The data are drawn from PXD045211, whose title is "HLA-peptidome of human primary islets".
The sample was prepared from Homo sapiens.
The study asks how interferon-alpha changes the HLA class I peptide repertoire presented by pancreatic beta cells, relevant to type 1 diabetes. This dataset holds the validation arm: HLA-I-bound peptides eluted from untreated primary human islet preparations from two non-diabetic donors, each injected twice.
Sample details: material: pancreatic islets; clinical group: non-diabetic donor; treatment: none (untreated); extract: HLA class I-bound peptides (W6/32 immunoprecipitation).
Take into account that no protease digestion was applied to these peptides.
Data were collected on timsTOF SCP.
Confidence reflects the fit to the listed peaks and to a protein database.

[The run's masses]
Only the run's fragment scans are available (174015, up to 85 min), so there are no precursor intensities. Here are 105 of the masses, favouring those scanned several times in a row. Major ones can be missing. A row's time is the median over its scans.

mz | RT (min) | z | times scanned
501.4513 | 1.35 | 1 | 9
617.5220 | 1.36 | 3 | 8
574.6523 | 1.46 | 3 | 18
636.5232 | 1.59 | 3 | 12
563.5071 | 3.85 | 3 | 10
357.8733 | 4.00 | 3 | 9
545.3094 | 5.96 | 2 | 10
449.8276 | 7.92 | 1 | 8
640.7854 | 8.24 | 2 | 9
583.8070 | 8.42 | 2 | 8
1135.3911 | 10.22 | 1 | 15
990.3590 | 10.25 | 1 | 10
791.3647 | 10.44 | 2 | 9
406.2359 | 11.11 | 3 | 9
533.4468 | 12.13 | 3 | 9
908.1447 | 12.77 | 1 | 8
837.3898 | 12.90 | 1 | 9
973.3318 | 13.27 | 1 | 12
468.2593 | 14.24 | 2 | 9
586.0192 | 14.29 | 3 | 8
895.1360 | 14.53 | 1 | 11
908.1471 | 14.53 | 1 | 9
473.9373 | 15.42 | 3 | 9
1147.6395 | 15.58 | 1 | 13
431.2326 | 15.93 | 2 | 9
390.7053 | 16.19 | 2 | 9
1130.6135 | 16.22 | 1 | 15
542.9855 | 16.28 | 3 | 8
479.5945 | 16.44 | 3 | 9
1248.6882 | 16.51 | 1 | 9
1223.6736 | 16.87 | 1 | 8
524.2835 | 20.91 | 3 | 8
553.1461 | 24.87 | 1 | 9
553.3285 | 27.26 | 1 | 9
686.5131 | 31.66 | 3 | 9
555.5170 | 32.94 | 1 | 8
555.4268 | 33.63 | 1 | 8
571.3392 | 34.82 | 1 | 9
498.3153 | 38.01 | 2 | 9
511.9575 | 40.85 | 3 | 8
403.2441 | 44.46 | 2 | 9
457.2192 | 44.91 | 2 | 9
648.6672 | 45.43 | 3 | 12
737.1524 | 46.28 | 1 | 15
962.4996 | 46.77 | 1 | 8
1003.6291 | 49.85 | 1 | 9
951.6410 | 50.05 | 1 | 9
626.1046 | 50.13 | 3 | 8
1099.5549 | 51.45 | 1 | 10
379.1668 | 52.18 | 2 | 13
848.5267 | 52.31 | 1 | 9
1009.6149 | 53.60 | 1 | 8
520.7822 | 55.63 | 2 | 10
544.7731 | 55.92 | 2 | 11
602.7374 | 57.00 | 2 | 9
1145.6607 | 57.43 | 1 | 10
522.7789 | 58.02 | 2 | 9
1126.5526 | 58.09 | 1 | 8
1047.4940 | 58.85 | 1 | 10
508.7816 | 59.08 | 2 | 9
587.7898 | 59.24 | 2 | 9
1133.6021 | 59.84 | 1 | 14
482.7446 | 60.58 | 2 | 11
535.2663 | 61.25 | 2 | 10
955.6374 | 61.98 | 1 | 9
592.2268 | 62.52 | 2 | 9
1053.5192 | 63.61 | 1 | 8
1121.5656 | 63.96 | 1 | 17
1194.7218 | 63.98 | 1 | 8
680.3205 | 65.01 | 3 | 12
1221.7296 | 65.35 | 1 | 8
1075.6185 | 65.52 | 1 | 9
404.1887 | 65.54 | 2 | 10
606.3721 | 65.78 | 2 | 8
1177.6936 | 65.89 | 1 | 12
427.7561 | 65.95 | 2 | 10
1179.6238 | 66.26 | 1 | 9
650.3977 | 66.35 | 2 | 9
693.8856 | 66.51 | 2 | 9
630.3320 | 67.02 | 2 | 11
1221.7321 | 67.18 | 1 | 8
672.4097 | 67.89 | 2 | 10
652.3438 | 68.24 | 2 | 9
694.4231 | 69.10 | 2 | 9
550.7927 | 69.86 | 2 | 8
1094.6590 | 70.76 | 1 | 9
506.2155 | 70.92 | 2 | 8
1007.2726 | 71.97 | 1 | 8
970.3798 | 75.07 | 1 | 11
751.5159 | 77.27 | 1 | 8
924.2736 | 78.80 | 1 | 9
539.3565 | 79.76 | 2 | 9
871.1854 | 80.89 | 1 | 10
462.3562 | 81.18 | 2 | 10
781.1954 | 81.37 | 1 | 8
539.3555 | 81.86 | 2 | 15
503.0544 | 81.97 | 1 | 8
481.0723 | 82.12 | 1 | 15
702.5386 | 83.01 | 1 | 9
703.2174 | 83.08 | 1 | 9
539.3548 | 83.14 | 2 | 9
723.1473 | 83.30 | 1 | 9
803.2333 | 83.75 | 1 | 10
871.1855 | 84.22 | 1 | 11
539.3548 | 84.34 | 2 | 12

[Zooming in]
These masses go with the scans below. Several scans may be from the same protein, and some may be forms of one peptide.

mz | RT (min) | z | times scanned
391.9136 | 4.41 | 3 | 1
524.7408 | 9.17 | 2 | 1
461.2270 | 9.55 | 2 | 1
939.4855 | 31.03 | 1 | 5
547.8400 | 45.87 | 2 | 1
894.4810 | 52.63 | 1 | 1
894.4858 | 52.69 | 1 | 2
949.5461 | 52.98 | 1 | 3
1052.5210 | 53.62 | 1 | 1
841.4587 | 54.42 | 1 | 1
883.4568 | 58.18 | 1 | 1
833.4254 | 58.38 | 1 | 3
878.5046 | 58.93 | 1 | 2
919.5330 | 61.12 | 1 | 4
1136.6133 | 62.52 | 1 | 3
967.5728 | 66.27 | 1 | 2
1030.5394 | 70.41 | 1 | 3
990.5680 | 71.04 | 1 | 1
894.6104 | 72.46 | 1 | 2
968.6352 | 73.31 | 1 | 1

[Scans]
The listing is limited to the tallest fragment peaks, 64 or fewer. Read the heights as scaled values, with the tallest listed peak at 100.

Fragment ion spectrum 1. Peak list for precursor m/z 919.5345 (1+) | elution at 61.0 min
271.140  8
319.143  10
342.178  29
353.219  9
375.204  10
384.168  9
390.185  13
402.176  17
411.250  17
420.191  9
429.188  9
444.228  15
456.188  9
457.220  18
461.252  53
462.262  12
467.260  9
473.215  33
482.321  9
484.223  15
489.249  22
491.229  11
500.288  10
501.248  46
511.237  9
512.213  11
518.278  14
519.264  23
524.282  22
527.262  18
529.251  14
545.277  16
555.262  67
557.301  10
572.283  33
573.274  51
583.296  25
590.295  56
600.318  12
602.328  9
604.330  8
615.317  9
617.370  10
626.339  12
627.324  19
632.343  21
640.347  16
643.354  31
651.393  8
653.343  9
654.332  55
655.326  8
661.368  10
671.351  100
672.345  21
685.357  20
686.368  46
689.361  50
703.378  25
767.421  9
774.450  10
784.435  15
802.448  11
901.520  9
Call: AVNGFTVLV (prob. 0.99)
Source protein: Microtubule-associated protein 1S (MAP1S, Q66K74)
Labelled peaks: 271.140 internal VNG; 319.143 internal NGF; 342.178 b4+; 420.191 internal NGFT; 461.252 a5+; 462.262 a5+ isotope; 489.249 b5+; 572.283 b6-H2O+; 573.274 b6-NH3+; 590.295 b6+; 617.370 y6-H2O+; 661.368 a7+; 671.351 b7-H2O+; 672.345 b7-H2O+ isotope; 689.361 b7+; 774.450 a8+; 784.435 b8-H2O+; 802.448 b8+; 901.520 parent-H2O+

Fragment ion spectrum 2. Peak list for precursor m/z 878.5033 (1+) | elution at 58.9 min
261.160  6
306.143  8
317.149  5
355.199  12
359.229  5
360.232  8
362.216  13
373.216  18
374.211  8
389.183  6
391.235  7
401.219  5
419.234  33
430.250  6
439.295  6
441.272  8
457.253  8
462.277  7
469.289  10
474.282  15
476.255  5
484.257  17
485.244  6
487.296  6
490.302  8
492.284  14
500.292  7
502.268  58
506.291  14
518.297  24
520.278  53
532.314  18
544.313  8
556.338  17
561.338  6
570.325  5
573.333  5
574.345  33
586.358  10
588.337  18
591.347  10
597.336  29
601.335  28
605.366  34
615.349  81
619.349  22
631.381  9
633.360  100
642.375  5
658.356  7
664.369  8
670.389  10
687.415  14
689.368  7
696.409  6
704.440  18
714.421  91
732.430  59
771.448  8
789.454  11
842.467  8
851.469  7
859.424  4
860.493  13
Call: TLGTFLVGA (prob. 0.98)
Source protein: Transmembrane protease serine 2 (TMPRSS2, O15393)
Labelled peaks: 261.160 internal FL; 306.143 internal GTF; 355.199 b4-H2O+; 359.229 y4+; 360.232 internal FLV; 419.234 internal LGTF; 492.284 a5+; 502.268 b5-H2O+; 506.291 y5+; 520.278 b5+; 605.366 a6+; 615.349 b6-H2O+; 633.360 b6+; 664.369 y7+; 704.440 a7+; 714.421 b7-H2O+; 732.430 b7+; 771.448 b8-H2O+; 789.454 b8+; 860.493 parent-H2O+

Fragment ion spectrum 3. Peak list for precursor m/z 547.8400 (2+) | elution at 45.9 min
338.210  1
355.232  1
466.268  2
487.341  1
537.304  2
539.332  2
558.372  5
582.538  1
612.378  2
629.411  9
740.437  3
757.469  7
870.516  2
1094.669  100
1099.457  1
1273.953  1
Call: (-17.03)-QLLQAALRAK (prob. 0.90)
Source protein: Coiled-coil and C2 domain-containing protein 1A (CC2D1A, Q6P1N0)
Labelled peaks: 338.210 b3+; 355.232 internal LLQ; 466.268 b4+; 487.341 y4+; 537.304 b5+; 539.332 parent-NH3++; 558.372 y5+; 612.378 y6-NH3+; 629.411 y6+; 740.437 y7-NH3+; 757.469 y7+; 1094.669 parent+

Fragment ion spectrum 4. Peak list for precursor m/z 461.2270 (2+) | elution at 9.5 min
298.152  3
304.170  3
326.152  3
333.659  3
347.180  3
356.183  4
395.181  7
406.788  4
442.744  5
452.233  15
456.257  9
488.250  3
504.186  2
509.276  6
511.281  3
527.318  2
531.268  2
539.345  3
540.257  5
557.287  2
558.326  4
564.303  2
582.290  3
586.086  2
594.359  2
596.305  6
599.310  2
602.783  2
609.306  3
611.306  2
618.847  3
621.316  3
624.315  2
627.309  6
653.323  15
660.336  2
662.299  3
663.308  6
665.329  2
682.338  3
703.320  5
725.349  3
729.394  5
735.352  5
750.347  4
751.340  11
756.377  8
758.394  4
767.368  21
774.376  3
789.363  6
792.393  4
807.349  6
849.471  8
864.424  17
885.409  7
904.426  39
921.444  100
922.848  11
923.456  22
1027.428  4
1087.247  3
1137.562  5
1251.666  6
Call: GPNGSSGKAF (prob. 0.99)
Source protein: Ras-related protein Rab-27B (RAB27B, O00194)
Labelled peaks: 298.152 a4+; 326.152 b4+; 395.181 b5-H2O+; 452.233 parent-H2O++; 509.276 y5+; 596.305 y6+; 653.323 y7+; 750.347 y8-NH3+; 756.377 b9+; 767.368 y8+; 864.424 y9+; 921.444 parent+

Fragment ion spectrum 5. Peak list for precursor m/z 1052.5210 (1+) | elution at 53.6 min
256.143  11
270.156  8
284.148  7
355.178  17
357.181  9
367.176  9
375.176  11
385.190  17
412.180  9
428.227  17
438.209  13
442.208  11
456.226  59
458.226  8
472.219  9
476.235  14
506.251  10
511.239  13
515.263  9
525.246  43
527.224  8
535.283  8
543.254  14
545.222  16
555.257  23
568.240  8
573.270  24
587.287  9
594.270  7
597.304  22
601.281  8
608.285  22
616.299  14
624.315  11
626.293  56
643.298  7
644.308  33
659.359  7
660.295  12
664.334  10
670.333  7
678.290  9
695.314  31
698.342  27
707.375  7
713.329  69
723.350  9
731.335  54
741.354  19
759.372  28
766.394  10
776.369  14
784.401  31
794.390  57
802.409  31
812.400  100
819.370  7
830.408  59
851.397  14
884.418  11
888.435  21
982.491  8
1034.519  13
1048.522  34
Call: APWTSTSVGF (prob. 0.99)
Source protein: Mitochondrial proton/calcium exchanger protein (LETM1, O95202)
Labelled peaks: 355.178 b3+; 367.176 internal PWT-H2O; 385.190 internal PWT; 428.227 a4+; 456.226 b4+; 472.219 internal PWTS; 515.263 a5+; 525.246 b5-H2O+; 543.254 b5+; 573.270 internal PWTST; 626.293 b6-H2O+; 644.308 b6+; 660.295 internal PWTSTS; 698.342 y7+; 713.329 b7-H2O+; 731.335 b7+; 802.409 a8+; 812.400 b8-H2O+; 830.408 b8+; 884.418 y8+

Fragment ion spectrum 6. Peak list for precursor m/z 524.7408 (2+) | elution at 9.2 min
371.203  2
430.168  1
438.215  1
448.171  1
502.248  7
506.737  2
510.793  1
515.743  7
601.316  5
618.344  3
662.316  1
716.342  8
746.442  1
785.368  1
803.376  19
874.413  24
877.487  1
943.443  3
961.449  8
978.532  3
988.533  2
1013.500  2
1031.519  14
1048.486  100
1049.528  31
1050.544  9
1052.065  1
Call: SSASDVMSHK (prob. 0.99)
Source protein: Rab11 family-interacting protein 1 (RAB11FIP1, Q6WKZ4)
Labelled peaks: 371.203 y3+; 448.171 b5+; 502.248 y4+; 515.743 parent-H2O++; 601.316 y5+; 716.342 y6+; 785.368 y7-H2O+; 803.376 y7+; 874.413 y8+; 943.443 y9-H2O+; 961.449 y9+; 1048.486 parent+

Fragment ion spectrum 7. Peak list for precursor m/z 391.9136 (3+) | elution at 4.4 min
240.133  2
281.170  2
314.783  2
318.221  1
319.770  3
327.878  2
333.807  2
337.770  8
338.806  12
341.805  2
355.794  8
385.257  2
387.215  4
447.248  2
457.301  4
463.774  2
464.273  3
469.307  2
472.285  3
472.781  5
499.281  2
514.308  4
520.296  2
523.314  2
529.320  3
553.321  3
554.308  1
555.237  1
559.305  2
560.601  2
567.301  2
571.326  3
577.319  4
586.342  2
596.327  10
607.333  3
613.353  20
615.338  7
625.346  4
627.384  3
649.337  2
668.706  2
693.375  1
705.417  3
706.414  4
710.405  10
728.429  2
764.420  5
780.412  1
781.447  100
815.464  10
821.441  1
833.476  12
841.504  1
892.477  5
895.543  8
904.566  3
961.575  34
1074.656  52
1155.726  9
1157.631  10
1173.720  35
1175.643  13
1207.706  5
Call: VLKQKETISK (prob. 0.90)
Source protein: Rab11 family-interacting protein 1 (RAB11FIP1, Q6WKZ4)
Labelled peaks: 385.257 internal KQK; 469.307 b4+; 472.285 y8-H2O++; 472.781 y8-NH3++; 514.308 b9++; 529.320 y9-NH3++; 559.305 y5-H2O+; 577.319 y5+; 705.417 y6+; 815.464 y7-H2O+; 833.476 y7+; 961.575 y8+; 1074.656 y9+; 1173.720 parent+

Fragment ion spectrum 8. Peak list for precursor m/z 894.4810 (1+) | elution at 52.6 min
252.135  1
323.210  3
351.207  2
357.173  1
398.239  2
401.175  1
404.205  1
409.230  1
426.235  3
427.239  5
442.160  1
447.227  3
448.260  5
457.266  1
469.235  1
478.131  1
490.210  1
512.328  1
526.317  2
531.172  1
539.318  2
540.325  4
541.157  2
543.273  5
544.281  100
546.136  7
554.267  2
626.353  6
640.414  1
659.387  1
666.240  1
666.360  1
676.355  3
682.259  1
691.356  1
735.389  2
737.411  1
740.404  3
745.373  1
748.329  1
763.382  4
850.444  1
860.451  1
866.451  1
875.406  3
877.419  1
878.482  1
Call: GPPVPPMSL (prob. 0.99)
Source protein: Gem-associated protein 5 (GEMIN5, Q8TEQ6)
Labelled peaks: 252.135 b3+; 323.210 a4+; 351.207 b4+; 447.227 y4+; 448.260 b5+; 544.281 y5+; 676.355 b7+; 735.389 a8+; 740.404 y7+; 745.373 b8-H2O+; 763.382 b8+

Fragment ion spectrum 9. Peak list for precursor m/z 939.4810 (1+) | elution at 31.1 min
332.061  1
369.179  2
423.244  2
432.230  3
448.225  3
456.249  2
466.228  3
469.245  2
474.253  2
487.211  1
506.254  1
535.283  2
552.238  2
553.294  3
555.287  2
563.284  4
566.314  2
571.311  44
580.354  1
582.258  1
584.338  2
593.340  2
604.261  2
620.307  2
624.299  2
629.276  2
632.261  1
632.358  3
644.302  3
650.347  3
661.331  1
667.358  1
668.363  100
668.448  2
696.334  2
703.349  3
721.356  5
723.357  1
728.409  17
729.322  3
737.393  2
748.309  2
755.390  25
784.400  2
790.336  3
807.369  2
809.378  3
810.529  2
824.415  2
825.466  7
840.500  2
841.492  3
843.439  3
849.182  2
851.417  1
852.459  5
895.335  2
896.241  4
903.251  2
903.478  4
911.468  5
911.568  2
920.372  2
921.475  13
Call: SPSPPPGTSL (prob. 0.99)
Source protein: Rab11 family-interacting protein 1 (RAB11FIP1, Q6WKZ4)
Labelled peaks: 369.179 b4+; 448.225 b5-H2O+; 456.249 y5-H2O+; 466.228 b5+; 474.253 y5+; 535.283 a6+; 553.294 y6-H2O+; 563.284 b6+; 571.311 y6+; 620.307 b7+; 650.347 y7-H2O+; 668.363 y7+; 703.349 b8-H2O+; 721.356 b8+; 737.393 y8-H2O+; 755.390 y8+; 852.459 y9+; 921.475 parent-H2O+

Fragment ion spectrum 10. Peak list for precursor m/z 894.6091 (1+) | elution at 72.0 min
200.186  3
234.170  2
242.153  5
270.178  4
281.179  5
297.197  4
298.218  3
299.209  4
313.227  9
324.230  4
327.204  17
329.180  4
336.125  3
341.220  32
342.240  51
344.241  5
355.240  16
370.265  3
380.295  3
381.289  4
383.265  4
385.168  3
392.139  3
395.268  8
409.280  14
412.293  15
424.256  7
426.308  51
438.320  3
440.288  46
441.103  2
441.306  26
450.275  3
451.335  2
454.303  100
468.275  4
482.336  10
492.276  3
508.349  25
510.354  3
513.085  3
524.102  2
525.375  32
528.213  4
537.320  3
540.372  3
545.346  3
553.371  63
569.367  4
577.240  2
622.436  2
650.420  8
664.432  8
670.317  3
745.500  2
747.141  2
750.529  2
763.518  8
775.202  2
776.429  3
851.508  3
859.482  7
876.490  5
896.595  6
Call: LLAGVVPLL (prob. 0.60) or LAGLVVPLL (prob. 0.30)
More than one sequence is compatible with the scan.
Source protein: E3 ubiquitin-protein ligase MARCHF6 (MARCHF6, O60337), if the peptide is right
Labelled peaks, taking the likeliest candidate: 242.153 internal LAG; 298.218 b3+; 324.230 y3-H2O+; 327.204 internal AGVV; 341.220 internal LAGV; 342.240 y3+; 355.240 b4+; 409.280 internal VVPL; 426.308 a5+; 441.306 y4+; 454.303 b5+; 525.375 a6+; 540.372 y5+; 553.371 b6+; 622.436 a7+; 650.420 b7+; 745.500 b8-H2O+; 763.518 b8+

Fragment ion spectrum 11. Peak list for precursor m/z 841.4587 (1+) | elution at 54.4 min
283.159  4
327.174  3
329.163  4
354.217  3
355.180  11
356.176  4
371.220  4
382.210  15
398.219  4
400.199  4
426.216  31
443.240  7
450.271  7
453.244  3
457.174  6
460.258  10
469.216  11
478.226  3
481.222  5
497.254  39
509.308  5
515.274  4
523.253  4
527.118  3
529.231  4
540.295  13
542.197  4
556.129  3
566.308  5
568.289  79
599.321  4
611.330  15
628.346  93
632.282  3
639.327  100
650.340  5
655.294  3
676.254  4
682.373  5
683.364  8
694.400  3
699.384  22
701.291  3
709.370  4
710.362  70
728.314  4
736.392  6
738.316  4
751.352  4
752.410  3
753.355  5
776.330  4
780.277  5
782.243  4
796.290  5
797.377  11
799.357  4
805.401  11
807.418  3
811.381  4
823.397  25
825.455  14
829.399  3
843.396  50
Call: AAAPAWAAL (prob. 0.95)
Source protein: Discoidin, CUB and LCCL domain-containing protein 2 (DCBLD2, Q96PD2)
Labelled peaks: 329.163 internal AWA; 354.217 a5+; 355.180 internal PAW; 382.210 b5+; 400.199 internal AWAA; 426.216 internal APAW; 460.258 y4+; 497.254 internal PAWAA; 540.295 a6+; 568.289 b6+; 611.330 a7+; 628.346 y6+; 639.327 b7+; 682.373 a8+; 699.384 y7+; 710.362 b8+

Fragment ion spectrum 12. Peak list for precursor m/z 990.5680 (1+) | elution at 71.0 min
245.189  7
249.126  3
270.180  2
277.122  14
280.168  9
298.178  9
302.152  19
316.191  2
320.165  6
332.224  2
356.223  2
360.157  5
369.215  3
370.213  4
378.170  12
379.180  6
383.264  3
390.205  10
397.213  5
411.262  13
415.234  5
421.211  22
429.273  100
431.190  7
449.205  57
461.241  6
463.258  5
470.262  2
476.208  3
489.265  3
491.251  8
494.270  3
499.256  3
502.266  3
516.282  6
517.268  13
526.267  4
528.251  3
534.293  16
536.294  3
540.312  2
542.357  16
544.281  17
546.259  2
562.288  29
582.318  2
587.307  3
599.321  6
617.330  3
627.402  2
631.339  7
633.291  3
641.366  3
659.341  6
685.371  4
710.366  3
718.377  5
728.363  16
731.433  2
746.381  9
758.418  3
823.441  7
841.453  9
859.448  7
Call: ATFELPSLL (prob. 0.99)
Source protein: Rab11 family-interacting protein 1 (RAB11FIP1, Q6WKZ4)
Labelled peaks: 245.189 y2+; 249.126 internal TF; 277.122 internal FE; 280.168 internal LPS-H2O; 298.178 internal LPS; 320.165 b3+; 332.224 y3+; 360.157 internal TFE-H2O; 378.170 internal TFE; 379.180 internal TFE isotope; 390.205 internal FEL; 411.262 y4-H2O+; 421.211 a4+; 429.273 y4+; 431.190 b4-H2O+; 449.205 b4+; 491.251 internal TFEL; 534.293 a5+; 542.357 y5+; 544.281 b5-H2O+; 562.288 b5+; 631.339 a6+; 659.341 b6+; 718.377 a7+; 728.363 b7-H2O+; 746.381 b7+; 841.453 b8-H2O+; 859.448 b8+

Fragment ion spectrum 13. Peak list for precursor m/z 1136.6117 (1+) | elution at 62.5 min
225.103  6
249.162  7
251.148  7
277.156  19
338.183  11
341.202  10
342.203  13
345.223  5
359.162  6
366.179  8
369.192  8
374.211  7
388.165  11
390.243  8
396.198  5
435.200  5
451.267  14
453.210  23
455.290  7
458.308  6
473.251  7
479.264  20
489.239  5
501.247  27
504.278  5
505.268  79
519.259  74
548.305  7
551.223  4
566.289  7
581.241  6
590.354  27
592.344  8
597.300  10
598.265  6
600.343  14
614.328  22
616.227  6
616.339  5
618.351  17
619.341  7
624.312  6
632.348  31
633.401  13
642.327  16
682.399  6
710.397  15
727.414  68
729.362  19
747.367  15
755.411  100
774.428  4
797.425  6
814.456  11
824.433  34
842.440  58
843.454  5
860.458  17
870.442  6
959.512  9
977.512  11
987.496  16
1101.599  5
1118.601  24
Call: YLLDLHSYL (prob. 0.99)
Source protein: E3 ubiquitin-protein ligase MARCHF6 (MARCHF6, O60337)
Labelled peaks: 225.103 internal HS; 249.162 a2+; 251.148 internal LH; 277.156 b2+; 338.183 internal LHS; 342.203 internal LLD; 366.179 internal DLH; 388.165 internal HSY; 390.243 b3+; 453.210 internal DLHS; 455.290 internal LLDL; 479.264 internal LDLH; 501.247 y4-H2O+; 505.268 b4+; 519.259 y4+; 590.354 a5+; 600.343 b5-H2O+; 614.328 y5-H2O+; 618.351 b5+; 632.348 y5+; 727.414 a6+; 729.362 y6-H2O+; 747.367 y6+; 755.411 b6+; 814.456 a7+; 824.433 b7-H2O+; 842.440 b7+; 843.454 b7+ isotope; 860.458 y7+; 987.496 b8-H2O+; 1118.601 parent-H2O+

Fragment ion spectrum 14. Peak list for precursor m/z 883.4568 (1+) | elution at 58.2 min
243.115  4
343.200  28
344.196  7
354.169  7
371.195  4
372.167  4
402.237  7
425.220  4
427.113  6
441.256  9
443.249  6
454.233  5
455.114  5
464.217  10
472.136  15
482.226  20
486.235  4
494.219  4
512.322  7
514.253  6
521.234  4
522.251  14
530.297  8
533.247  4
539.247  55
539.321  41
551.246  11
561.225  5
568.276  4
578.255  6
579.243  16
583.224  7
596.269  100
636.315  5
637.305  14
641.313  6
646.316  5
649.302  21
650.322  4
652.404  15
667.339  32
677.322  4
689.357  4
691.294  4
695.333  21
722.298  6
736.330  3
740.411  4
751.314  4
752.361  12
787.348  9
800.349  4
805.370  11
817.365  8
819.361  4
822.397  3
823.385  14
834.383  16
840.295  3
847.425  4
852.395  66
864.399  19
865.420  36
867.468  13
Call: (-17.03)-QLEQGGVGI (prob. 0.99)
Source protein: Coiled-coil and C2 domain-containing protein 1A (CC2D1A, Q6P1N0)
Labelled peaks: 354.169 b3+; 371.195 internal LEQ; 402.237 y5+; 454.233 a4+; 464.217 b4-H2O+; 482.226 b4+; 521.234 b5-H2O+; 530.297 y6+; 539.247 b5+; 568.276 a6+; 578.255 b6-H2O+; 579.243 b6-NH3+; 596.269 b6+; 667.339 a7+; 677.322 b7-H2O+; 695.333 b7+; 752.361 b8+

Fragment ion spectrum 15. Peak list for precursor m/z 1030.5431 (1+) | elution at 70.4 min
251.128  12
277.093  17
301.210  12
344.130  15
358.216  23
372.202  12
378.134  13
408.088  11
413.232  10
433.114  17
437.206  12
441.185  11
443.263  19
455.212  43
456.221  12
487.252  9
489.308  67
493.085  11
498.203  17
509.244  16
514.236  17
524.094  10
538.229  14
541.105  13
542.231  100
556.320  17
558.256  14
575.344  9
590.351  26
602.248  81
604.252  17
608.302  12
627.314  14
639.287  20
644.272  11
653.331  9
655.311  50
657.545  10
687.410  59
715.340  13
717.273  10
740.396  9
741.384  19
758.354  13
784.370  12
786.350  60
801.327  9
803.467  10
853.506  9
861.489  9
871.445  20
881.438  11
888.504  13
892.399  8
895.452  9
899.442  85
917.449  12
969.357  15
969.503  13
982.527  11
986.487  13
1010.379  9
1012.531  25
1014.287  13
Call: MPDPTPFLL (prob. 0.99)
Source protein: Coiled-coil domain-containing protein 92 (CCDC92, Q53HC0)
Labelled peaks: 344.130 b3+; 358.216 internal PFL; 441.185 b4+; 489.308 y4+; 514.236 a5+; 542.231 b5+; 556.320 internal PTPFL; 590.351 y5+; 639.287 b6+; 655.311 internal PDPTPF; 687.410 y6+; 758.354 a7+; 786.350 b7+; 871.445 a8+; 881.438 b8-H2O+; 899.442 b8+; 1012.531 parent-H2O+

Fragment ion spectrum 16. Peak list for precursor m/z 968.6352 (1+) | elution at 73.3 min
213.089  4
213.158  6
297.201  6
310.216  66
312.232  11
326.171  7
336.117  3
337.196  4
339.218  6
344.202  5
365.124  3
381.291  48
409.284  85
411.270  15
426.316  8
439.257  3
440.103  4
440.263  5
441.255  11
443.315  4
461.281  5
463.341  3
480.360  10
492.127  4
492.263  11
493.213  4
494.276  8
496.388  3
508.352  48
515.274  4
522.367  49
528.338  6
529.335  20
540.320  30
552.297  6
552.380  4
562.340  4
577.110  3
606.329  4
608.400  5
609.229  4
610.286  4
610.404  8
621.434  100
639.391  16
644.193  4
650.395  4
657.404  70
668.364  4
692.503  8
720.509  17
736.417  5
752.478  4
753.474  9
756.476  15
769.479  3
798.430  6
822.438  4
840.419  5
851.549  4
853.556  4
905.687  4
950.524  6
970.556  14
Call: VLVPVLVMV (prob. 0.85) or VVIPVLVVM (prob. 0.05) or VIPVLVVMV (prob. 0.05)
More than one sequence is compatible with the scan.
Source protein: Discoidin, CUB and LCCL domain-containing protein 2 (DCBLD2, Q96PD2)
Labelled peaks, taking the likeliest candidate: 213.158 b2+; 310.216 internal LVP; 312.232 b3+; 344.202 internal LVM; 381.291 a4+; 409.284 b4+; 461.281 y4+; 480.360 a5+; 508.352 b5+; 540.320 internal PVLVM; 621.434 b6+; 657.404 y6+; 692.503 a7+; 720.509 b7+; 756.476 y7+; 851.549 b8+

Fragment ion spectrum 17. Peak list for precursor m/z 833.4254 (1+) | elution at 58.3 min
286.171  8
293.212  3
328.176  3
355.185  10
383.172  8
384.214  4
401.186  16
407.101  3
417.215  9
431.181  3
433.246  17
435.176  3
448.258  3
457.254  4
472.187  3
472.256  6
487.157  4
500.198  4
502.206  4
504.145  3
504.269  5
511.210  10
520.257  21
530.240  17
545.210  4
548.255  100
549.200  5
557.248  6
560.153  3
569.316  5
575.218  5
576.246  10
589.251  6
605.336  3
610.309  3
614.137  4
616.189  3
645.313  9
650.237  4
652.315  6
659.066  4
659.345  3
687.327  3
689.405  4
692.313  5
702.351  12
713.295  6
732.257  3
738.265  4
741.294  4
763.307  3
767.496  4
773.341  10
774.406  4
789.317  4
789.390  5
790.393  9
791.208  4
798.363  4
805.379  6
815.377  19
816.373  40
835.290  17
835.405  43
Call: MPTAFPGL (prob. 0.99)
Source protein: Nuclear receptor subfamily 4immunitygroup A member 1 (NR4A1, P22736)
Labelled peaks: 286.171 y3+; 383.172 b4-H2O+; 401.186 b4+; 417.215 internal PTAF; 433.246 y4+; 504.269 y5+; 520.257 a5+; 530.240 b5-H2O+; 548.255 b5+; 605.336 y6+; 645.313 b6+; 702.351 b7+; 816.373 parent-NH3+

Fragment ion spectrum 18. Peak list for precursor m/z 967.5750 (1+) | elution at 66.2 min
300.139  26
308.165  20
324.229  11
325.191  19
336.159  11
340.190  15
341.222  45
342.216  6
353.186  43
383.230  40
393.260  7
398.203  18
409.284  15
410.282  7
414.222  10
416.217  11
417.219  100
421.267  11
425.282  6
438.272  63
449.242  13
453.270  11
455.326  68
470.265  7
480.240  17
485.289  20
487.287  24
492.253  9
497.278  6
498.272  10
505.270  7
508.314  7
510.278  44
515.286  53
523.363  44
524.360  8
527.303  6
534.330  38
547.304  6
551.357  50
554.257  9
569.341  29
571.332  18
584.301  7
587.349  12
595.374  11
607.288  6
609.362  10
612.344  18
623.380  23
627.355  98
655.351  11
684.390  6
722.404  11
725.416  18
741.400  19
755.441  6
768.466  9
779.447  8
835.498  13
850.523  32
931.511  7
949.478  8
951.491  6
Call: LLNPLPMAV (prob. 0.99)
Source protein: GPI alpha-1,4-mannosyltransferase I, catalytic subunit (PIGM, Q9H3S5)
Labelled peaks: 300.139 internal PMA; 325.191 internal LNP; 341.222 b3+; 410.282 a4+; 417.219 y4+; 438.272 b4+; 510.278 internal PLPMA; 523.363 a5+; 524.360 a5+ isotope; 534.330 b5-NH3+; 551.357 b5+; 627.355 y6+; 741.400 y7+; 779.447 b7+

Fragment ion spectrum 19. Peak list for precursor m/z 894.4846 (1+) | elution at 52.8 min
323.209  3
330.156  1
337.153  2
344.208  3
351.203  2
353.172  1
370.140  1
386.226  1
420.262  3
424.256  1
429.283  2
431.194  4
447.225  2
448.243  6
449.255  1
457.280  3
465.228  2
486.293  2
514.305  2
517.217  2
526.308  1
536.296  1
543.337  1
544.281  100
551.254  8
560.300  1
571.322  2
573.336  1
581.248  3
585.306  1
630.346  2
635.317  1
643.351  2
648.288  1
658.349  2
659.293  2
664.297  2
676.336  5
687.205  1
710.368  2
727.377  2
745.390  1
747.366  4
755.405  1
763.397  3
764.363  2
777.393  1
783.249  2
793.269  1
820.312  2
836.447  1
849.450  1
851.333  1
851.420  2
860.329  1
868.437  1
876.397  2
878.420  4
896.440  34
Same precursor as scan 8 and at about the same time. Recurring here: scan 8's b4+, b8+, y4+ and y5+.
Call: GPPVPPMSL (prob. 0.98)
Source protein: Gem-associated protein 5 (GEMIN5, Q8TEQ6)
Labelled peaks: 323.209 a4+; 351.203 b4+; 420.262 a5+; 447.225 y4+; 448.243 b5+; 544.281 y5+; 643.351 y6+; 658.349 b7-H2O+; 676.336 b7+; 745.390 b8-H2O+; 763.397 b8+

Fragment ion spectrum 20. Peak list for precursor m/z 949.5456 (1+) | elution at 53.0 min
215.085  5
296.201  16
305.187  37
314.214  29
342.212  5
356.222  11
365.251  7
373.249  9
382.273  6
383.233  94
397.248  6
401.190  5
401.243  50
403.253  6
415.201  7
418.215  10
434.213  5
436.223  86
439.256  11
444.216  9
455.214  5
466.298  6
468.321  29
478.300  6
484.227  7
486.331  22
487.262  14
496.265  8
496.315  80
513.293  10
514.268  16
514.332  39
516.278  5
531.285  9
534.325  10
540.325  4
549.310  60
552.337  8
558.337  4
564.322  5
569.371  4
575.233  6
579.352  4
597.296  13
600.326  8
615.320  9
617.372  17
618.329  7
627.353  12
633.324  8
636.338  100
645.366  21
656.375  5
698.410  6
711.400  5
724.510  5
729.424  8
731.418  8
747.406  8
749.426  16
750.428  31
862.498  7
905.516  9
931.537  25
Call: SLLSLMTGK (prob. 0.99)
Source protein: Rab11 family-interacting protein 1 (RAB11FIP1, Q6WKZ4)
Labelled peaks: 305.187 y3+; 314.214 b3+; 373.249 a4+; 383.233 b4-H2O+; 401.243 b4+; 418.215 y4-H2O+; 436.223 y4+; 486.331 a5+; 496.315 b5-H2O+; 514.332 b5+; 531.285 y5-H2O+; 549.310 y5+; 617.372 a6+; 618.329 y6-H2O+; 627.353 b6-H2O+; 636.338 y6+; 645.366 b6+; 731.418 y7-H2O+; 749.426 y7+; 862.498 y8+; 931.537 parent-H2O+

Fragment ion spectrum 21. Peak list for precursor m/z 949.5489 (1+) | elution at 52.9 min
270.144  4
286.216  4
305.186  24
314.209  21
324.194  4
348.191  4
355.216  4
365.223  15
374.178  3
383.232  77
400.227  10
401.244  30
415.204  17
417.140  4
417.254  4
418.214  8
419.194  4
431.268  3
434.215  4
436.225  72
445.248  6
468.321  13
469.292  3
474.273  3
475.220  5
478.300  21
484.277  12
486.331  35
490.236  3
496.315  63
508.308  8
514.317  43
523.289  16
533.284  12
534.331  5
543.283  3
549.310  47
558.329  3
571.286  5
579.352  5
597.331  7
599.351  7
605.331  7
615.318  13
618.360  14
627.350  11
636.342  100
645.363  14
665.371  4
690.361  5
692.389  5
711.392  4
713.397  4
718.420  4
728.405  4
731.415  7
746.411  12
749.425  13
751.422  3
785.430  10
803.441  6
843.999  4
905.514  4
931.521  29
Same precursor as scan 20 and at about the same time. The peaks in common include scan 20's b3+, b4+, b6+, y3+, y4+, y5+, y6+ and y7+.
Call: SLLSLMTGK (prob. 0.99)
Source protein: Rab11 family-interacting protein 1 (RAB11FIP1, Q6WKZ4)
Labelled peaks: 286.216 a3+; 305.186 y3+; 314.209 b3+; 383.232 b4-H2O+; 401.244 b4+; 418.214 y4-H2O+; 419.194 y4-NH3+; 436.225 y4+; 445.248 internal LSLM; 486.331 a5+; 496.315 b5-H2O+; 514.317 b5+; 549.310 y5+; 627.350 b6-H2O+; 636.342 y6+; 645.363 b6+; 718.420 a7+; 728.405 b7-H2O+; 731.415 y7-H2O+; 746.411 b7+; 749.425 y7+; 785.430 b8-H2O+; 803.441 b8+; 931.521 parent-H2O+

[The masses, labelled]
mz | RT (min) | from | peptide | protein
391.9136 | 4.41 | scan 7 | VLKQKETISK | RAB11FIP1
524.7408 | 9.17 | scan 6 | SSASDVMSHK | RAB11FIP1
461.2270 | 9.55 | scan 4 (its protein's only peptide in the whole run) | GPNGSSGKAF | RAB27B (rests on one peptide)
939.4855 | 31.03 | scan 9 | SPSPPPGTSL | RAB11FIP1
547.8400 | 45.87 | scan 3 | (-17.03)-QLLQAALRAK | CC2D1A
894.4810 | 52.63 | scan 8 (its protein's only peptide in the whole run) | GPPVPPMSL | GEMIN5 (rests on one peptide)
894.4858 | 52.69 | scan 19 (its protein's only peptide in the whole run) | GPPVPPMSL | GEMIN5 (rests on one peptide)
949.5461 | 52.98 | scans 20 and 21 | SLLSLMTGK | RAB11FIP1
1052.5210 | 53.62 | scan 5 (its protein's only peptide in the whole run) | APWTSTSVGF | LETM1 (rests on one peptide)
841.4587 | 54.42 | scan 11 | AAAPAWAAL | DCBLD2
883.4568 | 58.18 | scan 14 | (-17.03)-QLEQGGVGI | CC2D1A
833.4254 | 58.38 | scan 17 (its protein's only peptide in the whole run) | MPTAFPGL | NR4A1 (rests on one peptide)
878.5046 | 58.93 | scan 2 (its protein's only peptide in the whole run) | TLGTFLVGA | TMPRSS2 (rests on one peptide)
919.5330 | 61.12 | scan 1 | AVNGFTVLV | MAP1S
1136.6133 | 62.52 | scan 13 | YLLDLHSYL | MARCHF6
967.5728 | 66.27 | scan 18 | LLNPLPMAV | PIGM
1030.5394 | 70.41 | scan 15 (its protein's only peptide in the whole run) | MPDPTPFLL | CCDC92 (rests on one peptide)
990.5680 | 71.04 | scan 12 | ATFELPSLL | RAB11FIP1
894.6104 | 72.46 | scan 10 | LLAGVVPLL (uncertain) | MARCHF6, if the peptide is right
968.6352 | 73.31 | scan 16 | VLVPVLVMV | DCBLD2

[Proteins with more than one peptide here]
- Scans 3 and 14: 2 peptides of Coiled-coil and C2 domain-containing protein 1A (CC2D1A, Q6P1N0). These scans cover residues 503-512 and 893-901 of its 951 residues.
- Scans 6, 7, 9, 12, 20 and 21: 5 peptides of Rab11 family-interacting protein 1 (RAB11FIP1, Q6WKZ4). These scans cover residues 70-78, 267-276, 435-443, 1082-1091 and 1234-1243 of its 1283 residues.
- Scans 11 and 16: 2 peptides of Discoidin, CUB and LCCL domain-containing protein 2 (DCBLD2, Q96PD2). These scans cover residues 22-30 and 532-540 of its 775 residues.